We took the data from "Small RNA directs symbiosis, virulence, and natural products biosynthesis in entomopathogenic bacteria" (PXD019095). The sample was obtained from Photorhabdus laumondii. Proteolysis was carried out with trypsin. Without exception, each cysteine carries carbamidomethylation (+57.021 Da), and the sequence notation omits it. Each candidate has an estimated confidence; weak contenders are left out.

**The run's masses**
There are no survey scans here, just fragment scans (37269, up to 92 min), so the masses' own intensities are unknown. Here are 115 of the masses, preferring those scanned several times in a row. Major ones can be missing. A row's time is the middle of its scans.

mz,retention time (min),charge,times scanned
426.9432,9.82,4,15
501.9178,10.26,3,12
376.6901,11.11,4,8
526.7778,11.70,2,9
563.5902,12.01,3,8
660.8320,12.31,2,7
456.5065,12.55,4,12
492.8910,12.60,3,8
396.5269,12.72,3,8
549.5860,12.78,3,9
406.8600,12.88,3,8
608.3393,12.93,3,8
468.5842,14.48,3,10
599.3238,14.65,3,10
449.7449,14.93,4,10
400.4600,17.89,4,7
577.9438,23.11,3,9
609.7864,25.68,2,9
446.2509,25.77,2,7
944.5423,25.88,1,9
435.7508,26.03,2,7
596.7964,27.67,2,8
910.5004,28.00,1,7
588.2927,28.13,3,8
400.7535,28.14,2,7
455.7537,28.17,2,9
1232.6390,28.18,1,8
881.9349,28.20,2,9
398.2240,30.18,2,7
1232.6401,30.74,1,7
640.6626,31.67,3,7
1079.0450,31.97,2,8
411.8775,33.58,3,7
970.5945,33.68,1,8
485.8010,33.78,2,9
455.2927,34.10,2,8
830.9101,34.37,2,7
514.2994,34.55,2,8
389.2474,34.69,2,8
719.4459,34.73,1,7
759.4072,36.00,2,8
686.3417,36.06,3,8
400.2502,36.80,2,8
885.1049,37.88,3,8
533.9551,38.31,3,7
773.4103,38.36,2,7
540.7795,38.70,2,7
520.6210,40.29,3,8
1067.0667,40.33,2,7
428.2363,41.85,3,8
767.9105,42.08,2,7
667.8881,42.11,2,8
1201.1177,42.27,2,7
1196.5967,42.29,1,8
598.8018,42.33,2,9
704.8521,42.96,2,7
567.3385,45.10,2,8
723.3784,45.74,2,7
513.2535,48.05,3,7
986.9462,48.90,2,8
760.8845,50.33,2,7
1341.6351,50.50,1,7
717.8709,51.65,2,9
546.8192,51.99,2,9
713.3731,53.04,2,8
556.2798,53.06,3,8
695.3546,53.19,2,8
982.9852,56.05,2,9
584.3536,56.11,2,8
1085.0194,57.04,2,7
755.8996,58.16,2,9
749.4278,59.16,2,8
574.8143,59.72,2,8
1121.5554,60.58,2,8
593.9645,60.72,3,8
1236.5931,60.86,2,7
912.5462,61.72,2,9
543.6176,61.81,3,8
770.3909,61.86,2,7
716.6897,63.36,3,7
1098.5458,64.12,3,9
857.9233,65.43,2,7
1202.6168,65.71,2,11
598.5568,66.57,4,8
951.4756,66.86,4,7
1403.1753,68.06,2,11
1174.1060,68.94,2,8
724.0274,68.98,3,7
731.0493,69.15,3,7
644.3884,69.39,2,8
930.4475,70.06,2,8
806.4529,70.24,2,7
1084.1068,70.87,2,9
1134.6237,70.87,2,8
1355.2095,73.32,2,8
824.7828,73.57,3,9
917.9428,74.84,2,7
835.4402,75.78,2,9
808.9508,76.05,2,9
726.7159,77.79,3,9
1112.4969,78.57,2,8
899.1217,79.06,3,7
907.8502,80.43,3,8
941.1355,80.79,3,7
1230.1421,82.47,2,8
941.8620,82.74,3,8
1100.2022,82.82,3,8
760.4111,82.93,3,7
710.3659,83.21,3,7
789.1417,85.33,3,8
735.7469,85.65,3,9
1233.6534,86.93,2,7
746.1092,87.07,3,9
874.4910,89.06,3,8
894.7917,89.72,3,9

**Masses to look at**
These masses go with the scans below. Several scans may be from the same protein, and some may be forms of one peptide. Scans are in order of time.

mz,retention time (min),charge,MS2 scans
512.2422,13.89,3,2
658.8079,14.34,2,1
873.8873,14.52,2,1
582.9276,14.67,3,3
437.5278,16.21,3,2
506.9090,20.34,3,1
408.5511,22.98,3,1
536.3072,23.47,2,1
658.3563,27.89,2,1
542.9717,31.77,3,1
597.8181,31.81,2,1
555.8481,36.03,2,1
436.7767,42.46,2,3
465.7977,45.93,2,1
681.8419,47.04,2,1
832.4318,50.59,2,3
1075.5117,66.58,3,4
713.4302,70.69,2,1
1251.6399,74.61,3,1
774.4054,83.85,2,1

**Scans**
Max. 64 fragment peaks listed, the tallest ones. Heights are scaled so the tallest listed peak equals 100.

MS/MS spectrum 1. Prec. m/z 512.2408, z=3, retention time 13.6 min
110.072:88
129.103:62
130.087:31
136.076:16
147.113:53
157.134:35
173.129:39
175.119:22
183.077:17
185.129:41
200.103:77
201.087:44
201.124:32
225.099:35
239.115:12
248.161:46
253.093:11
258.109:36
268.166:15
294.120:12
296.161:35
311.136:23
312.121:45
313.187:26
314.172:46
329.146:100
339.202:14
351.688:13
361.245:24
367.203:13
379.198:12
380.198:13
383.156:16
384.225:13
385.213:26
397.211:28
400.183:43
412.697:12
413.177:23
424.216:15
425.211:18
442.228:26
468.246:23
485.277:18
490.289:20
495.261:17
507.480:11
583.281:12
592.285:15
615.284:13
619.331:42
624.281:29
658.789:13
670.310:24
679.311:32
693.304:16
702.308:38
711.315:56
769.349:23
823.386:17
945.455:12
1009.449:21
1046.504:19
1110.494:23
Identified fragments: 147.11 y1, 248.16 y2, 361.25 y3, 490.29 y4, 619.33 y5, 823.39 y7, 1009.45 y9, 1110.49 y10, 624.28 y11++, 711.32 y13++, 201.12 b2, 425.21 b4, 583.28 b6, 769.35 b8, 129.10 y1-H2O, 130.09 y1-NH3, 945.46 y9-CH4SO, 1046.50 y10-CH4SO, 592.29 y11-CH4SO++, 615.28 y11-H2O++, 658.79 y12-H2O++, 679.31 y13-CH4SO++, 702.31 y13-H2O++, 173.13 a2, 413.18 internal SSHT, 110.07 immonium H
Best match: LSSHTGEGM(+15.99)EELTK - 99%
Source protein: Small ribosomal subunit biogenesis GTPase RsgA (rsgA, Q7MYS7)

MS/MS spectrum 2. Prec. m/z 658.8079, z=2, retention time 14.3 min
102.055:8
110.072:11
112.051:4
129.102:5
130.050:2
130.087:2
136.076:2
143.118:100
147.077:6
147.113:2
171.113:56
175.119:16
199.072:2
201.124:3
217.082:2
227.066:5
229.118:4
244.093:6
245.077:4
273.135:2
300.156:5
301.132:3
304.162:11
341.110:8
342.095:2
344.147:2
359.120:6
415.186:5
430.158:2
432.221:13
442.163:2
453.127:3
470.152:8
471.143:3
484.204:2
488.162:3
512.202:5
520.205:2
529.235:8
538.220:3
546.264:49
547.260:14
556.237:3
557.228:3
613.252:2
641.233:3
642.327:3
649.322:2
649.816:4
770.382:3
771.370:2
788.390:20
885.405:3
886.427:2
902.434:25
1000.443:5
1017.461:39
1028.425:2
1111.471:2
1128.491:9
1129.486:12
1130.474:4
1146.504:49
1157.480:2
Identified fragments: 175.12 y1, 304.16 y2, 432.22 y3, 546.26 y4, 788.39 y6, 902.43 y7, 1017.46 y8, 1146.50 y9, 171.11 b2, 300.16 b3, 415.19 b4, 642.33 y5-NH3, 770.38 y6-H2O, 1000.44 y8-NH3, 1128.49 y9-H2O, 1129.49 y9-NH3, 512.20 b5-NH3, 143.12 a2, 201.12 internal VE-CO, 217.08 internal ED-CO, 227.07 internal ED-H2O, 229.12 internal VE, 244.09 internal NE, 245.08 internal ED, 341.11 internal EDN-H2O, 344.15 internal VED, 359.12 internal EDN, 488.16 internal EDNE, 102.06 immonium E, 547.26 y4 isotope, 1130.47 y9-NH3 isotope
Best match: AVEDNEINQER - 99%
Source protein: Small ribosomal subunit biogenesis GTPase RsgA (rsgA, Q7MYS7)

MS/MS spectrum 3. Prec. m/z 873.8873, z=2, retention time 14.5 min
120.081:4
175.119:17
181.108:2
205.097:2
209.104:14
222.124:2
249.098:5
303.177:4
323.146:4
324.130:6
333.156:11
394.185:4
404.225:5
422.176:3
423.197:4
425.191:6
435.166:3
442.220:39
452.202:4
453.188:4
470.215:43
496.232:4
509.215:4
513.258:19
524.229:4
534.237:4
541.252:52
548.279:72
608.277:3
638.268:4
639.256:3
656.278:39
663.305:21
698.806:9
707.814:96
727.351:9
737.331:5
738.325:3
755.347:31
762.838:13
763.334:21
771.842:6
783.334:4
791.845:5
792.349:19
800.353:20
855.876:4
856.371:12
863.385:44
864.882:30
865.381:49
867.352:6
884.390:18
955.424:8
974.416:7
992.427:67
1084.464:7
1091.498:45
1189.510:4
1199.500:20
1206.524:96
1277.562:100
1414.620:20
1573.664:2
Identified fragments: 175.12 y1, 303.18 y2, 404.23 y3, 548.28 y5, 663.31 y6, 792.35 y7, 863.39 y8, 992.43 y9, 1091.50 y10, 1206.52 y11, 1277.56 y12, 1414.62 y13, 707.81 y13++, 771.84 y14++, 800.35 y15++, 205.10 b2, 333.16 b3, 470.22 b4, 541.25 b5, 656.28 b6, 755.35 b7, 884.39 b8, 955.42 b9, 1084.46 b10, 1199.50 b11, 974.42 y9-H2O, 698.81 y13-H2O++, 762.84 y14-H2O++, 763.33 y14-NH3++, 791.85 y15-NH3++, 452.20 b4-H2O, 453.19 b4-NH3, 524.23 b5-NH3, 638.27 b6-H2O, 639.26 b6-NH3, 737.33 b7-H2O, 738.33 b7-NH3, 442.22 a4, 513.26 a5, 727.35 a7, 864.88 parent-H2O++, 865.38 parent-NH3++, 181.11 internal HA-CO, 209.10 internal HA, 323.15 internal GQH, 324.13 internal HAD, 394.19 internal GQHA, 423.20 internal HADV, 120.08 immonium F
Best match: FGQHADVEAEDGSTQR - 99%
Source protein: Small ribosomal subunit biogenesis GTPase RsgA (rsgA, Q7MYS7)

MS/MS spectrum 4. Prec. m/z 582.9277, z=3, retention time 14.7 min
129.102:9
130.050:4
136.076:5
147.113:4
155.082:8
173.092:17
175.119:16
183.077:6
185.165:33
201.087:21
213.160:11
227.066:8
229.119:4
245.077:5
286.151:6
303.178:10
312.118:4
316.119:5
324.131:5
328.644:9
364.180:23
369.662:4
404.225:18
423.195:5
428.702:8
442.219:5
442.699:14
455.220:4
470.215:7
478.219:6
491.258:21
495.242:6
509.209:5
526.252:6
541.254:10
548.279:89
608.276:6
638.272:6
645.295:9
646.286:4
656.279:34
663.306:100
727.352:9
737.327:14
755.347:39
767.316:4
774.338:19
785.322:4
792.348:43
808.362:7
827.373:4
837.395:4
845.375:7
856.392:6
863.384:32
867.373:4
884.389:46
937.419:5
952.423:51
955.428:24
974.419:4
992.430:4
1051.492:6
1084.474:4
Same neutral mass as scan 3, in a different charge state and at about the same time. Shared peaks include that scan's y1, y2, y3, y5, y6, y7, y8 and y9.
Identified fragments: 175.12 y1, 303.18 y2, 404.23 y3, 491.26 y4, 548.28 y5, 663.31 y6, 792.35 y7, 863.38 y8, 992.43 y9, 470.22 b4, 541.25 b5, 656.28 b6, 328.64 b6++, 755.35 b7, 884.39 b8, 442.70 b8++, 955.43 b9, 478.22 b9++, 1084.47 b10, 286.15 y2-NH3, 645.30 y6-H2O, 774.34 y7-H2O, 845.38 y8-H2O, 423.20 y8-H2O++, 974.42 y9-H2O, 638.27 b6-H2O, 369.66 b7-NH3++, 937.42 b9-H2O, 442.22 a4, 727.35 a7, 856.39 a8, 173.09 internal EA-CO, 183.08 internal EA-H2O, 201.09 internal EA, 227.07 internal ED-H2O, 229.12 internal VE, 245.08 internal ED, 316.12 internal AED, 324.13 internal HAD
Best match: FGQHADVEAEDGSTQR - 99%
Source protein: Small ribosomal subunit biogenesis GTPase RsgA (rsgA, Q7MYS7)

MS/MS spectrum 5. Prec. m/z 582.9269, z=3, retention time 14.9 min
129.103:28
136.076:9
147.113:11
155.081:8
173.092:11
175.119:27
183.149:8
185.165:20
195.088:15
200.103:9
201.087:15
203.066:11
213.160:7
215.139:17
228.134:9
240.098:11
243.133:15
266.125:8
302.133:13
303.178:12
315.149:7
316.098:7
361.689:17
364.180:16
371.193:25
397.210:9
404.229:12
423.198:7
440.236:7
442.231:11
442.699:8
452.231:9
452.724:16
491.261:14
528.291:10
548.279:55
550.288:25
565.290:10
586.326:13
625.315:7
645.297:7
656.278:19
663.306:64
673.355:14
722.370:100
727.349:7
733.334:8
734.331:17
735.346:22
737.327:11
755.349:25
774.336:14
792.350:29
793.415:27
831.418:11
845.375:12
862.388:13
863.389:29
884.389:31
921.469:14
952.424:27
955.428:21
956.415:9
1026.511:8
The same neutral mass as scan 3, at another charge and at about the same time. Shared peaks include scan 3's b9, y1, y2, y3, y5, y6, y7 and y8.
Identified fragments: 175.12 y1, 303.18 y2, 404.23 y3, 491.26 y4, 548.28 y5, 663.31 y6, 792.35 y7, 863.39 y8, 656.28 b6, 755.35 b7, 884.39 b8, 442.70 b8++, 955.43 b9, 645.30 y6-H2O, 774.34 y7-H2O, 845.38 y8-H2O, 315.15 b3-H2O, 727.35 a7, 423.20 internal HADV, 956.42 b9 isotope
Best match: FGQHADVEAEDGSTQR - 99%
Source protein: Small ribosomal subunit biogenesis GTPase RsgA (rsgA, Q7MYS7)

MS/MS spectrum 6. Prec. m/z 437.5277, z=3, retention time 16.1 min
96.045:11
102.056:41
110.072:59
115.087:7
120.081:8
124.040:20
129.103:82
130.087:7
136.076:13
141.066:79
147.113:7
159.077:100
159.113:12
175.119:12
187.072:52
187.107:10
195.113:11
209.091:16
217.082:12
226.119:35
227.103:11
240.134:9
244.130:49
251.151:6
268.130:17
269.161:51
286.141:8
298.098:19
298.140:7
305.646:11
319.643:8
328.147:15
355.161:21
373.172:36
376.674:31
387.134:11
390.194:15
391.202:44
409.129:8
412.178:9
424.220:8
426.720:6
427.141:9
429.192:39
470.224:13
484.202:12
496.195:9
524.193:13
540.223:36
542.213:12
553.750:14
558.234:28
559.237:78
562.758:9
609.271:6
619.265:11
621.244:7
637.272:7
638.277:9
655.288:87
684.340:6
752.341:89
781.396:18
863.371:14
Identified fragments: 269.16 y2, 429.19 y3, 558.23 y4, 655.29 y5, 328.15 y5++, 752.34 y6, 376.67 y6++, 562.76 y9++, 187.07 b2, 559.24 b5, 251.15 y2-H2O, 540.22 y4-H2O, 637.27 y5-H2O, 863.37 y7-H2O, 553.75 y9-H2O++, 412.18 b4-H2O, 542.21 b5-NH3, 638.28 b6-H2O, 319.64 b6-H2O++, 159.08 a2, 195.11 internal PP, 209.09 internal EP-H2O, 227.10 internal EP, 244.13 internal DK, 298.10 internal CH, 355.16 internal EDK-H2O, 373.17 internal EDK, 387.13 internal PEC, 409.13 internal ECH-H2O, 427.14 internal ECH, 470.22 internal DKEP, 524.19 internal PECH, 621.24 internal PPECH, 102.06 immonium E, 110.07 immonium H
Best match: GEDKEPPECHL - 99%
Source protein: CopG family transcriptional regulator (GPY51_06540, A0A6L9JGT6)

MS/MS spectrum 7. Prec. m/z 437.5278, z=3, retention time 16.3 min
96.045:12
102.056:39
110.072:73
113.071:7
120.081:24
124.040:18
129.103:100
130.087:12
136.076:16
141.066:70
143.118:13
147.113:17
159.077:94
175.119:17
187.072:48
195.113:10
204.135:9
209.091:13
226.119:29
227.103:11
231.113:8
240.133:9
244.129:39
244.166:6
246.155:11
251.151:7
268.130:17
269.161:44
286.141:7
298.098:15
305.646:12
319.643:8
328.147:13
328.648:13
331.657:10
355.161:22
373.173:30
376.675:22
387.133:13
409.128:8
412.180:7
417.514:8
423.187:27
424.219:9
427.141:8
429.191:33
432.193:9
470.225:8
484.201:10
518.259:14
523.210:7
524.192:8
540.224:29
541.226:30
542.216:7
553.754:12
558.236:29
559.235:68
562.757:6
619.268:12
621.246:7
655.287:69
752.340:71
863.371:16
The same precursor as scan 6 and at about the same time. The peaks in common include scan 6's y2, y3, y4, y5, y5++, y6, y6++ and y9++.
Identified fragments: 269.16 y2, 429.19 y3, 558.24 y4, 655.29 y5, 328.15 y5++, 752.34 y6, 376.68 y6++, 562.76 y9++, 187.07 b2, 559.24 b5, 328.65 b6++, 251.15 y2-H2O, 540.22 y4-H2O, 863.37 y7-H2O, 432.19 y7-H2O++, 553.75 y9-H2O++, 412.18 b4-H2O, 541.23 b5-H2O, 319.64 b6-H2O++, 159.08 a2, 195.11 internal PP, 209.09 internal EP-H2O, 227.10 internal EP, 244.13 internal DK, 298.10 internal CH, 355.16 internal EDK-H2O, 373.17 internal EDK, 387.13 internal PEC, 409.13 internal ECH-H2O, 427.14 internal ECH, 470.23 internal DKEP, 524.19 internal PECH, 621.25 internal PPECH, 102.06 immonium E, 110.07 immonium H
Best match: GEDKEPPECHL - 99%
Source protein: CopG family transcriptional regulator (GPY51_06540, A0A6L9JGT6)

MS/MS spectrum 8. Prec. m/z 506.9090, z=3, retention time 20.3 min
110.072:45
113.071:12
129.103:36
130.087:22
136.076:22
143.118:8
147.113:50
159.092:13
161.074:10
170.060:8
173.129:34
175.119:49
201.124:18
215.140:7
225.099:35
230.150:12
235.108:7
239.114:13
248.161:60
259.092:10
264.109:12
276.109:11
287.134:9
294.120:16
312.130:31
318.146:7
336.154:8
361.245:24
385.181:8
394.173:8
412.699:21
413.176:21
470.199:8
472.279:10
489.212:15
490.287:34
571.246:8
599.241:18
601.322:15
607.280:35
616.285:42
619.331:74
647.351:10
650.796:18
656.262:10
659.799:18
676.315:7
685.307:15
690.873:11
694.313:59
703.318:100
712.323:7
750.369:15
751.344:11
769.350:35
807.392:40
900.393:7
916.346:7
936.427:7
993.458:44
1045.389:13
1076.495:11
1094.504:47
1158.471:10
Against scan 1, the neutral mass is about 16.00 Da lighter. The peaks in common include scan 1's b2, b8, y1, y2, y3, y4 and y5. Moved by the same mass, divided by the ion's charge: scan 1's y7 to 807.39, y9 to 993.46, y10 to 1094.50, y11++ to 616.29, y13++ to 703.32.
Identified fragments: 147.11 y1, 248.16 y2, 361.25 y3, 490.29 y4, 619.33 y5, 750.37 y6, 807.39 y7, 936.43 y8, 993.46 y9, 1094.50 y10, 616.29 y11++, 659.80 y12++, 703.32 y13++, 201.12 b2, 712.32 b7, 769.35 b8, 385.18 b8++, 900.39 b9, 1158.47 b11, 129.10 y1-H2O, 130.09 y1-NH3, 230.15 y2-H2O, 472.28 y4-H2O, 601.32 y5-H2O, 1076.50 y10-H2O, 607.28 y11-H2O++, 650.80 y12-H2O++, 694.31 b7-H2O, 751.34 b8-H2O, 173.13 a2, 215.14 internal LT, 225.10 internal SH, 239.11 internal HT, 259.09 internal EE, 294.12 internal SSH-H2O, 312.13 internal SSH, 413.18 internal SSHT, 110.07 immonium H
Best match: LSSHTGEGMEELTK - 99%
Source protein: Small ribosomal subunit biogenesis GTPase RsgA (rsgA, Q7MYS7)

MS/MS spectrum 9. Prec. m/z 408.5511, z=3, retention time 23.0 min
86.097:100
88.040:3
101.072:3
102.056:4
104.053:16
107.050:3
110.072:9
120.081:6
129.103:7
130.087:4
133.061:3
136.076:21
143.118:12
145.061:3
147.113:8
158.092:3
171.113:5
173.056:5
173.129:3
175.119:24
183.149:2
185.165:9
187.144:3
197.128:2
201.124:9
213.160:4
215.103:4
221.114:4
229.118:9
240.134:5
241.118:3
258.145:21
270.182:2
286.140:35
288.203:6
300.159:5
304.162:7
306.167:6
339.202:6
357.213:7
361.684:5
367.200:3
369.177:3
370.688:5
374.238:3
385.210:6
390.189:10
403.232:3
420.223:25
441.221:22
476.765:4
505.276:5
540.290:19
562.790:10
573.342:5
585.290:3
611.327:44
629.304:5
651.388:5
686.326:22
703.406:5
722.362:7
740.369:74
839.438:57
Identified fragments: 175.12 y1, 304.16 y2, 441.22 y3, 221.11 y3++, 540.29 y4, 611.33 y5, 306.17 y5++, 740.37 y6, 370.69 y6++, 839.44 y7, 420.22 y7++, 476.77 y8++, 505.28 y9++, 562.79 y10++, 215.10 b2, 385.21 b4, 158.09 y1-NH3, 722.36 y6-H2O, 361.68 y6-H2O++, 367.20 b4-H2O, 357.21 a4, 143.12 internal GI-CO, 145.06 internal N(+0.98)G-CO, 171.11 internal GI, 173.06 internal N(+0.98)G, 185.17 internal IV-CO, 201.12 internal VE-CO, 213.16 internal IV, 229.12 internal VE, 270.18 internal GIV, 286.14 internal N(+0.98)GI, 300.16 internal VEA, 86.10 immonium L/I, 102.06 immonium E, 110.07 immonium H
Best match: VN(+0.98)GIVEAVHER - 99%
Source protein: Small ribosomal subunit biogenesis GTPase RsgA (rsgA, Q7MYS7)

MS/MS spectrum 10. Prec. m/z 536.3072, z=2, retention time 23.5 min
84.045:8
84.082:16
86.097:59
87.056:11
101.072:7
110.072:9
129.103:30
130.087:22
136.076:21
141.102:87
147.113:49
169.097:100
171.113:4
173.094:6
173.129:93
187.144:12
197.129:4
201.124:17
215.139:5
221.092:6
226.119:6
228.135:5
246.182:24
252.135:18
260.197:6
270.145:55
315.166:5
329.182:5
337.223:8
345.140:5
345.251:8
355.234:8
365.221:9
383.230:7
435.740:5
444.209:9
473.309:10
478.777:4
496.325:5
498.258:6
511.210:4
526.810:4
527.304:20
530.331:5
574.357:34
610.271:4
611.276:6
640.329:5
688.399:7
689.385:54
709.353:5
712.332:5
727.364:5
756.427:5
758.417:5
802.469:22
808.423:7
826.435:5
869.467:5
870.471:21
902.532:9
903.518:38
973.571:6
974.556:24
Identified fragments: 147.11 y1, 365.22 y3, 129.10 y1-H2O, 130.09 y1-NH3, 169.10 b2-H2O, 689.39 b6-H2O, 527.30 parent-H2O++, 84.08 immonium K-NH3, 86.10 immonium L/I, 87.06 immonium N, 110.07 immonium H
Best match: SVRHNIAFK - 60%
Source protein: Alpha-hemolysin translocation ATP-binding protein HlyB (GPY51_17240, A0A6L9JMM7), if the peptide is right

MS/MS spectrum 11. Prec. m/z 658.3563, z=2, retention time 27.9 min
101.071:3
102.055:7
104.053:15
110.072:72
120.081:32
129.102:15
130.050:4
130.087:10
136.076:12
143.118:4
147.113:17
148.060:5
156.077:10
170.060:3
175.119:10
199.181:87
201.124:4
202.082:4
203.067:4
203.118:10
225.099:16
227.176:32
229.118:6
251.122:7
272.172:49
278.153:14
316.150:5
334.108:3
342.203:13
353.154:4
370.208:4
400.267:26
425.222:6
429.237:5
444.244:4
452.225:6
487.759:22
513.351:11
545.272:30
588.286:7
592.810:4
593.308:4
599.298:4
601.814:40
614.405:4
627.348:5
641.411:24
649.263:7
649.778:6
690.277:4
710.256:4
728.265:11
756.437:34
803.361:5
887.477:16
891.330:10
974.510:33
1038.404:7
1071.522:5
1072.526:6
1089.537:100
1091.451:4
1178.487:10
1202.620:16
Identified fragments: 175.12 y1, 272.17 y2, 400.27 y3, 513.35 y4, 641.41 y5, 756.44 y6, 887.48 y7, 444.24 y7++, 974.51 y8, 487.76 y8++, 1089.54 y9, 545.27 y9++, 1202.62 y10, 601.81 y10++, 227.18 b2, 342.20 b3, 429.24 b4, 803.36 b7, 370.21 y6-NH3++, 1071.52 y9-H2O, 592.81 y10-H2O++, 199.18 a2, 201.12 internal LD-CO, 203.07 internal DS, 229.12 internal LD, 316.15 internal LDS, 334.11 internal DSM, 101.07 immonium Q, 104.05 immonium M, 593.31 y10-H2O++ isotope, 1072.53 y9-H2O isotope
Best match: ILDSMDQIKPR - 99%
Source protein: Small ribosomal subunit biogenesis GTPase RsgA (rsgA, Q7MYS7)

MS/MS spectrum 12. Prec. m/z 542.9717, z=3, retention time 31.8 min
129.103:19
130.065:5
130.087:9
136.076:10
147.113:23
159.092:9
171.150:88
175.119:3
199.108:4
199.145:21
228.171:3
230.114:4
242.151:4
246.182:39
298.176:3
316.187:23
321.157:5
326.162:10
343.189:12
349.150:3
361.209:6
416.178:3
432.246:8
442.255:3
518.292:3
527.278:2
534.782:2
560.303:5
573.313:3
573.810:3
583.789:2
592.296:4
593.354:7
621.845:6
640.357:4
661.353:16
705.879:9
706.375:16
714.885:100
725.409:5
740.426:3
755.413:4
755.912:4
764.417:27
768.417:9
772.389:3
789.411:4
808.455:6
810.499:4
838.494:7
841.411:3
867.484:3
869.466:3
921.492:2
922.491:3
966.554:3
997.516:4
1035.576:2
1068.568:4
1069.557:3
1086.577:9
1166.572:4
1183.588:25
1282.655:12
Identified fragments: 147.11 y1, 246.18 y2, 361.21 y3, 432.25 y4, 560.30 y5, 661.35 y6, 789.41 y7, 1086.58 y10, 621.85 y11++, 714.89 y12++, 764.42 y13++, 199.15 b2, 725.41 b6, 838.49 b7, 966.55 b8, 129.10 y1-H2O, 130.09 y1-NH3, 228.17 y2-H2O, 772.39 y7-NH3, 1068.57 y10-H2O, 1069.56 y10-NH3, 705.88 y12-H2O++, 706.38 y12-NH3++, 755.41 y13-H2O++, 755.91 y13-NH3++, 171.15 a2, 810.50 a7, 230.11 internal QT, 242.15 internal LQ, 298.18 internal PSL, 343.19 internal WR, 416.18 internal TQAD, 442.26 internal VWR, 527.28 internal WRPS, 159.09 immonium W
Best match: VVWRPSLQTQADVK - 99%
Source protein: Small ribosomal subunit biogenesis GTPase RsgA (rsgA, Q7MYS7)

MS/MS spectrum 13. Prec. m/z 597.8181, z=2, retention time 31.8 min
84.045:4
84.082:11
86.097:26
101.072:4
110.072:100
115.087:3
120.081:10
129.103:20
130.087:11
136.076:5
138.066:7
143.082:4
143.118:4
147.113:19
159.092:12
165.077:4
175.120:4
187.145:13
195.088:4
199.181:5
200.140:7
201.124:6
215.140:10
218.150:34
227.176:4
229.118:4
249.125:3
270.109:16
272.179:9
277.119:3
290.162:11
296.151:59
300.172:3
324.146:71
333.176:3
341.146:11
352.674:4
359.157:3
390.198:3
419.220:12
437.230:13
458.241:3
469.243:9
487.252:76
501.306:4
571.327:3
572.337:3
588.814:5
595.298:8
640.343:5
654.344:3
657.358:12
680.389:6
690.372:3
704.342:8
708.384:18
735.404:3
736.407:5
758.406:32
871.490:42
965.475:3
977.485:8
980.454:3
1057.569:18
Identified fragments: 147.11 y1, 218.15 y2, 333.18 y3, 390.20 y4, 487.25 y5, 657.36 y7, 758.41 y8, 871.49 y9, 1057.57 y10, 324.15 b2, 437.23 b3, 595.30 b5, 708.38 b6, 977.49 b9, 129.10 y1-H2O, 130.09 y1-NH3, 200.14 y2-H2O, 201.12 y2-NH3, 469.24 y5-H2O, 419.22 b3-H2O, 690.37 b6-H2O, 296.15 a2, 680.39 a6, 588.81 parent-H2O++, 187.15 internal IT-CO, 215.14 internal IT, 270.11 internal PGD, 272.18 internal WI-CO, 300.17 internal WI, 341.15 internal PGDA, 458.24 internal WITG, 84.08 immonium K-NH3, 86.10 immonium L/I, 110.07 immonium H, 159.09 immonium W
Best match: HWITGLPGDAK - 99%
Source protein: Outer-membrane lipoprotein LolB (lolB, Q7N588)

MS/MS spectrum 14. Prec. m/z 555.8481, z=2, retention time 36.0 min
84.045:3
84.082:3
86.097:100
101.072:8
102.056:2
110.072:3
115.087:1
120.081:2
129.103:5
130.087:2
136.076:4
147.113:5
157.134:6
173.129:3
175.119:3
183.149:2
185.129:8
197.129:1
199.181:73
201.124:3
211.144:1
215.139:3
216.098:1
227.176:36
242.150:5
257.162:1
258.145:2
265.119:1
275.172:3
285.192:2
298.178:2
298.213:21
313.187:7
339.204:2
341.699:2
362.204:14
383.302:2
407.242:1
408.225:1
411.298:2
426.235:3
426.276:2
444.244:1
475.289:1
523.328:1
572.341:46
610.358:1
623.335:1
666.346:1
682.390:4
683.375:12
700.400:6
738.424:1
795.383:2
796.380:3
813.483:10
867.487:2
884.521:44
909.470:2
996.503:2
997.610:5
Identified fragments: 147.11 y1, 275.17 y2, 362.20 y3, 475.29 y4, 572.34 y5, 700.40 y6, 813.48 y7, 407.24 y7++, 884.52 y8, 997.61 y9, 227.18 b2, 298.21 b3, 411.30 b4, 129.10 y1-H2O, 130.09 y1-NH3, 257.16 y2-H2O, 258.15 y2-NH3, 682.39 y6-H2O, 683.38 y6-NH3, 341.70 y6-H2O++, 867.49 y8-NH3, 199.18 a2, 383.30 a4, 157.13 internal IA-CO, 173.13 internal IS-CO, 183.15 internal PI-CO, 185.13 internal IA, 201.12 internal IS, 211.14 internal PI, 216.10 internal SQ, 242.15 internal LQ, 298.18 internal PIS, 313.19 internal ALQ, 339.20 internal LQP, 426.24 internal QPIS, 426.28 internal IALQ, 84.05 immonium Q-NH3, 84.08 immonium K-NH3, 86.10 immonium L/I, 101.07 immonium Q
Best match: IIALQPISQK - 99%
Source protein: 7-carboxy-7-deazaguanine synthase (queE, A0A6L9JRV8)

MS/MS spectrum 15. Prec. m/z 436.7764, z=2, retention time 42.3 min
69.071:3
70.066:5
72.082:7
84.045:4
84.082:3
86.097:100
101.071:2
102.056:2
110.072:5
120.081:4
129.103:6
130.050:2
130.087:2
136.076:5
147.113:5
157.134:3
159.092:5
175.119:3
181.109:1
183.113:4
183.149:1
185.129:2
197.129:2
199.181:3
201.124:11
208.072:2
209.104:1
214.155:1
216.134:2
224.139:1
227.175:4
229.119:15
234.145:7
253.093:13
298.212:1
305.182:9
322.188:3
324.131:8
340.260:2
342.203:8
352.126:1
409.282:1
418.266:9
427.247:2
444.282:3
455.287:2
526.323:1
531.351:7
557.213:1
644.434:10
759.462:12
Identified fragments: 147.11 y1, 234.15 y2, 305.18 y3, 418.27 y4, 531.35 y5, 644.43 y6, 759.46 y7, 229.12 b2, 342.20 b3, 455.29 b4, 129.10 y1-H2O, 130.09 y1-NH3, 216.13 y2-H2O, 201.12 a2, 157.13 internal LA-CO, 185.13 internal LA, 199.18 internal LL-CO, 227.18 internal LL, 298.21 internal LLA, 340.26 internal LLL, 84.08 immonium K-NH3, 86.10 immonium L/I
Best match: IDLLLASK - 90%

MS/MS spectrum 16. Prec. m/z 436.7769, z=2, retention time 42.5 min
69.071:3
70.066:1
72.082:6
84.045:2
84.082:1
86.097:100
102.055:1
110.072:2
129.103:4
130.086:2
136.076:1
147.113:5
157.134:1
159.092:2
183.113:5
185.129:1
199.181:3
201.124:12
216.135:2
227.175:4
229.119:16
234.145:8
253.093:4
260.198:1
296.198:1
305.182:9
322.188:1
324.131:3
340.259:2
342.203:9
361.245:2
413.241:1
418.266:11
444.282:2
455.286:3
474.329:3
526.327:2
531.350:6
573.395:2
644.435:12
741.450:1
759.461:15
Same precursor as scan 15 and at about the same time. The peaks in common include that scan's b4, y1, y2, y3, y4, y5, y6 and y7.
Identified fragments: 147.11 y1, 234.15 y2, 305.18 y3, 418.27 y4, 531.35 y5, 644.44 y6, 759.46 y7, 229.12 b2, 342.20 b3, 455.29 b4, 129.10 y1-H2O, 130.09 y1-NH3, 216.14 y2-H2O, 741.45 y7-H2O, 201.12 a2, 157.13 internal LA-CO, 185.13 internal LA, 199.18 internal LL-CO, 227.18 internal LL, 340.26 internal LLL, 84.08 immonium K-NH3, 86.10 immonium L/I
Best match: IDLLLASK - 90%

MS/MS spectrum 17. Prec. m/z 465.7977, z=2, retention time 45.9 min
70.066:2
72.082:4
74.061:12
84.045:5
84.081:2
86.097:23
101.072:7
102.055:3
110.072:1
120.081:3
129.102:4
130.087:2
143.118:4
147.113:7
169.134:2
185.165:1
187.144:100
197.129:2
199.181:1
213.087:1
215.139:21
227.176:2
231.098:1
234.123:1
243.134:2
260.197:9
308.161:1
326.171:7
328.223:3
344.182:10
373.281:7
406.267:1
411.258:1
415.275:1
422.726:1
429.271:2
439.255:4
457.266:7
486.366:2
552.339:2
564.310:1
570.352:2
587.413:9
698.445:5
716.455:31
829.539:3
Identified fragments: 147.11 y1, 260.20 y2, 373.28 y3, 486.37 y4, 587.41 y5, 716.46 y6, 829.54 y7, 415.28 y7++, 215.14 b2, 344.18 b3, 129.10 y1-H2O, 130.09 y1-NH3, 698.45 y6-H2O, 406.27 y7-H2O++, 197.13 b2-H2O, 326.17 b3-H2O, 74.06 a1, 187.14 a2, 199.18 internal IL-CO, 213.09 internal ET-H2O, 227.18 internal IL, 231.10 internal ET, 243.13 internal LE, 328.22 internal TIL, 457.27 internal LETI, 84.05 immonium E-H2O, 84.08 immonium K-NH3, 86.10 immonium L/I, 102.06 immonium E
Best match: TLETILLK - 99%
Source protein: 7-carboxy-7-deazaguanine synthase (queE, A0A6L9JRV8)

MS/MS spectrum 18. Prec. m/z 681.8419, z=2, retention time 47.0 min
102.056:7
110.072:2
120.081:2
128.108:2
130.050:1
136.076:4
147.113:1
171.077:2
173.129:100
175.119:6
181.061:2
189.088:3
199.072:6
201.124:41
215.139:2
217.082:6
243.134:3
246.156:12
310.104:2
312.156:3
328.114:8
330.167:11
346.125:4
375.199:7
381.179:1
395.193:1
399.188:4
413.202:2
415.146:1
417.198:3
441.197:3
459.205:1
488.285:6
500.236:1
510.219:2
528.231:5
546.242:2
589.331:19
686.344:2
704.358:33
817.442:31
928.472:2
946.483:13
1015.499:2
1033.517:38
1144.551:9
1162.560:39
Identified fragments: 175.12 y1, 246.16 y2, 375.20 y3, 488.29 y4, 589.33 y5, 704.36 y6, 817.44 y7, 946.48 y8, 1033.52 y9, 1162.56 y10, 201.12 b2, 330.17 b3, 417.20 b4, 546.24 b5, 686.34 y6-H2O, 928.47 y8-H2O, 1015.50 y9-H2O, 1144.55 y10-H2O, 312.16 b3-H2O, 399.19 b4-H2O, 528.23 b5-H2O, 173.13 a2, 189.09 internal ES-CO, 199.07 internal ES-H2O, 215.14 internal TL, 217.08 internal ES, 243.13 internal IE, 328.11 internal ESE-H2O, 346.13 internal ESE, 459.21 internal IESE, 102.06 immonium E
Best match: SIESEIDTLEAR - 99%
Source protein: CopG family transcriptional regulator (GPY51_06540, A0A6L9JGT6)

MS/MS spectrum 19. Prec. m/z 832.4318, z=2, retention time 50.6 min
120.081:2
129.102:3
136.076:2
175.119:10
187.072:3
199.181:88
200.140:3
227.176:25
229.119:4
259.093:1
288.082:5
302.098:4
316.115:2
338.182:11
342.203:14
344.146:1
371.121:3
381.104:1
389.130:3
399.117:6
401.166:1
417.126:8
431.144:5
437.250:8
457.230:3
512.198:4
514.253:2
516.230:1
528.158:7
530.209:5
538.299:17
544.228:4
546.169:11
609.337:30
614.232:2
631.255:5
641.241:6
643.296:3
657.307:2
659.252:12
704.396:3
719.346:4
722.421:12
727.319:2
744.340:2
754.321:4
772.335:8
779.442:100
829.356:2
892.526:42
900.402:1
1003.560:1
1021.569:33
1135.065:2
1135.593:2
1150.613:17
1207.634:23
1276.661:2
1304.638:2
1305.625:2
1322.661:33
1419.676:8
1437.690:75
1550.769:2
Identified fragments: none
Best match: unknown

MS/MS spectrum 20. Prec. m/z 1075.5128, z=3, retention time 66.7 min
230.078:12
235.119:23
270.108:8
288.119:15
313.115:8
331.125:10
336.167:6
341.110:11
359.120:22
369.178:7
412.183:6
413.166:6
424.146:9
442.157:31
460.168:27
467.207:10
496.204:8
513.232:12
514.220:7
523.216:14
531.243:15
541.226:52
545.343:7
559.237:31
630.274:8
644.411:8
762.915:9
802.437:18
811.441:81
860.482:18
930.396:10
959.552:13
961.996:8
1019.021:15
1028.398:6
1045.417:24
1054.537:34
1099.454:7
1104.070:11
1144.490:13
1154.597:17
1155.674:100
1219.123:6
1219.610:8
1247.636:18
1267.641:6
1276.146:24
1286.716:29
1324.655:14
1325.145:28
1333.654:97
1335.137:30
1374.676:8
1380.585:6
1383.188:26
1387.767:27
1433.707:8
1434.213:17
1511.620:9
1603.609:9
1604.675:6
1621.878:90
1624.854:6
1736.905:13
Identified fragments: none
Best match: no peptide assigned

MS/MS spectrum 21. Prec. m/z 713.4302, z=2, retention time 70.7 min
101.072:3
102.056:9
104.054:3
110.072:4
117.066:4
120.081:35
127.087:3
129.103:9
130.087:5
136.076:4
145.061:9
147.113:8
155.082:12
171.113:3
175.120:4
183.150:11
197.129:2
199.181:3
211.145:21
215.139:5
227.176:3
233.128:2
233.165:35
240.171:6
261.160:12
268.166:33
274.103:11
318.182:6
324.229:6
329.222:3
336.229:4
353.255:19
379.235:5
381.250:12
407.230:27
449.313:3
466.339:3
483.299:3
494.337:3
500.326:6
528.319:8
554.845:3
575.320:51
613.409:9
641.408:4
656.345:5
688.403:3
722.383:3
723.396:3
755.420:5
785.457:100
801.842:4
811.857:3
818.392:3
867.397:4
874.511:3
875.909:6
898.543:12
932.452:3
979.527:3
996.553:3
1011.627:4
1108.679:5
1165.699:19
Identified fragments: 147.11 y1, 407.23 y3, 575.32 y5, 688.40 y6, 785.46 y7, 898.54 y8, 1011.63 y9, 1108.68 y10, 554.85 y10++, 1165.70 y11, 261.16 b2, 318.18 b3, 528.32 b5, 641.41 b6, 129.10 y1-H2O, 130.09 y1-NH3, 233.17 a2, 500.33 a5, 613.41 a6, 127.09 internal GP-CO, 155.08 internal GP, 171.11 internal LG, 183.15 internal PL-CO, 199.18 internal LI-CO, 211.15 internal PL, 227.18 internal LI, 268.17 internal LGP, 324.23 internal PLI, 379.24 internal PIPA, 381.25 internal LGPL, 120.08 immonium F, 136.08 immonium Y
Best match: FLGPLIPIPAPYK - 99%
Source protein: Outer membrane permeability protein SanA (sanA, A0A6L9JFB0)

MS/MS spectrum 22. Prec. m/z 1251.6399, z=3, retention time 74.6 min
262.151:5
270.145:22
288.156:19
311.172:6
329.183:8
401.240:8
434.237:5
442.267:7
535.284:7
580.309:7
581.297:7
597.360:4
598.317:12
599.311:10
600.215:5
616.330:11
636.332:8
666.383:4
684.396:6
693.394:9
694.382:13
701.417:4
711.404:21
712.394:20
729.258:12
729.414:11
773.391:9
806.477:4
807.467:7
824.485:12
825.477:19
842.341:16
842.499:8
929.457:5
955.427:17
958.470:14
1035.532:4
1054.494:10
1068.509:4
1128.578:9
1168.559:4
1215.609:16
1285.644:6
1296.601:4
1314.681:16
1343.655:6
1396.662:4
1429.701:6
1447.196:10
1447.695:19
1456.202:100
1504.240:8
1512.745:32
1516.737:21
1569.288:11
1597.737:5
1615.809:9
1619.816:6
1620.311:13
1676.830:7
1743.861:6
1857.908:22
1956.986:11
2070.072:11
Identified fragments: 262.15 y2, 434.24 y4, 535.28 y5, 636.33 y6, 773.39 y7, 958.47 y9, 1128.58 y11, 1215.61 y12, 1314.68 y13, 1429.70 y14, 1516.74 y15, 1615.81 y16, 1743.86 y17, 1857.91 y18, 929.46 y18++, 1956.99 y19, 2070.07 y20, 1035.53 y20++, 1285.64 y24++, 1456.20 y27++, 1512.75 y28++, 1569.29 y29++, 1619.82 y30++, 1676.83 y31++, 288.16 b3, 401.24 b4, 616.33 b6, 729.41 b7, 842.50 b8, 1447.20 y27-H2O++, 1447.70 y27-NH3++, 1504.24 y28-NH3++, 270.15 b3-H2O, 598.32 b6-H2O, 711.40 b7-H2O, 712.39 b7-NH3, 824.49 b8-H2O, 825.48 b8-NH3, 701.42 a7, 311.17 internal LNT-H2O, 329.18 internal LNT, 442.27 internal LLNT, 600.22 internal PEDEE, 729.26 internal PEDEEE, 599.31 b6-H2O isotope, 1620.31 y30++ isotope
Best match: SSLLNTLLPEDEEEILVNQVSDVSGLGQHTTTASR - 99%
Source protein: Small ribosomal subunit biogenesis GTPase RsgA (rsgA, Q7MYS7)

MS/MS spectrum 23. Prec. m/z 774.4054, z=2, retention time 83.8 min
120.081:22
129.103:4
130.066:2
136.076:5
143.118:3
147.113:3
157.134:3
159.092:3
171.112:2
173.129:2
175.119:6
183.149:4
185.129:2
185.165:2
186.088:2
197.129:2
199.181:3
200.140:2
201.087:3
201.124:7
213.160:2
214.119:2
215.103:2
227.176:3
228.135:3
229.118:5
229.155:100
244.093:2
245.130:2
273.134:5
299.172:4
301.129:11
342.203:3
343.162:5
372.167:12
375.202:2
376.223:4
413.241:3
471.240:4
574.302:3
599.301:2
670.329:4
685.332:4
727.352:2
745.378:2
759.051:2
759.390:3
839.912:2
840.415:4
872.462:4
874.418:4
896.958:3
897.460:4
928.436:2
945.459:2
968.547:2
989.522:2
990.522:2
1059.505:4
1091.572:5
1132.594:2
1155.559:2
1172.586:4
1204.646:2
Identified fragments: none
Best match: no reliable match

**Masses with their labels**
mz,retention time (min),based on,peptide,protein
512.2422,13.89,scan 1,LSSHTGEGM(+15.99)EELTK,rsgA
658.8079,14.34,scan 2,AVEDNEINQER,rsgA
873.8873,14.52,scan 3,FGQHADVEAEDGSTQR,rsgA
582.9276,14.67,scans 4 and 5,FGQHADVEAEDGSTQR,rsgA
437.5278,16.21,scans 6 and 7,GEDKEPPECHL,CopG family transcriptional regulator (A0A6L9JGT6)
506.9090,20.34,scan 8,LSSHTGEGMEELTK,rsgA
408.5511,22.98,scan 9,VN(+0.98)GIVEAVHER,rsgA
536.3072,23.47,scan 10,SVRHNIAFK (uncertain),"Alpha-hemolysin translocation ATP-binding protein HlyB (A0A6L9JMM7), if the peptide is right"
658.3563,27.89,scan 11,ILDSMDQIKPR,rsgA
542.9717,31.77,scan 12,VVWRPSLQTQADVK,rsgA
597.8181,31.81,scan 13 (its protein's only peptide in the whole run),HWITGLPGDAK,lolB (rests on one peptide)
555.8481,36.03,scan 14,IIALQPISQK,queE
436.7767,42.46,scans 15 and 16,IDLLLASK,-
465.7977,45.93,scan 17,TLETILLK,queE
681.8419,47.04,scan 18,SIESEIDTLEAR,CopG family transcriptional regulator (A0A6L9JGT6)
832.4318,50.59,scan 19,not assigned,-
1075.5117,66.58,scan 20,not assigned,-
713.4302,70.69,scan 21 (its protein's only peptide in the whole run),FLGPLIPIPAPYK,sanA (rests on one peptide)
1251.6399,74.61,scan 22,SSLLNTLLPEDEEEILVNQVSDVSGLGQHTTTASR,rsgA
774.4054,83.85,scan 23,not assigned,-

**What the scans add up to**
- Scans 1, 2, 3, 4, 5, 8, 9, 11, 12 and 22: 7 peptides of Small ribosomal subunit biogenesis GTPase RsgA (rsgA, Q7MYS7). These scans cover residues 48-63, 79-103, 190-203, 221-255, 316-326 and 333-343 of its 351 residues.
- Scans 6, 7 and 18: 2 peptides of CopG family transcriptional regulator (GPY51_06540, A0A6L9JGT6). These scans cover residues 39-50 and 86-96 of its 96 residues.
- Scans 14 and 17: 2 peptides of 7-carboxy-7-deazaguanine synthase (queE, A0A6L9JRV8). These scans cover residues 53-60 and 185-194 of its 223 residues.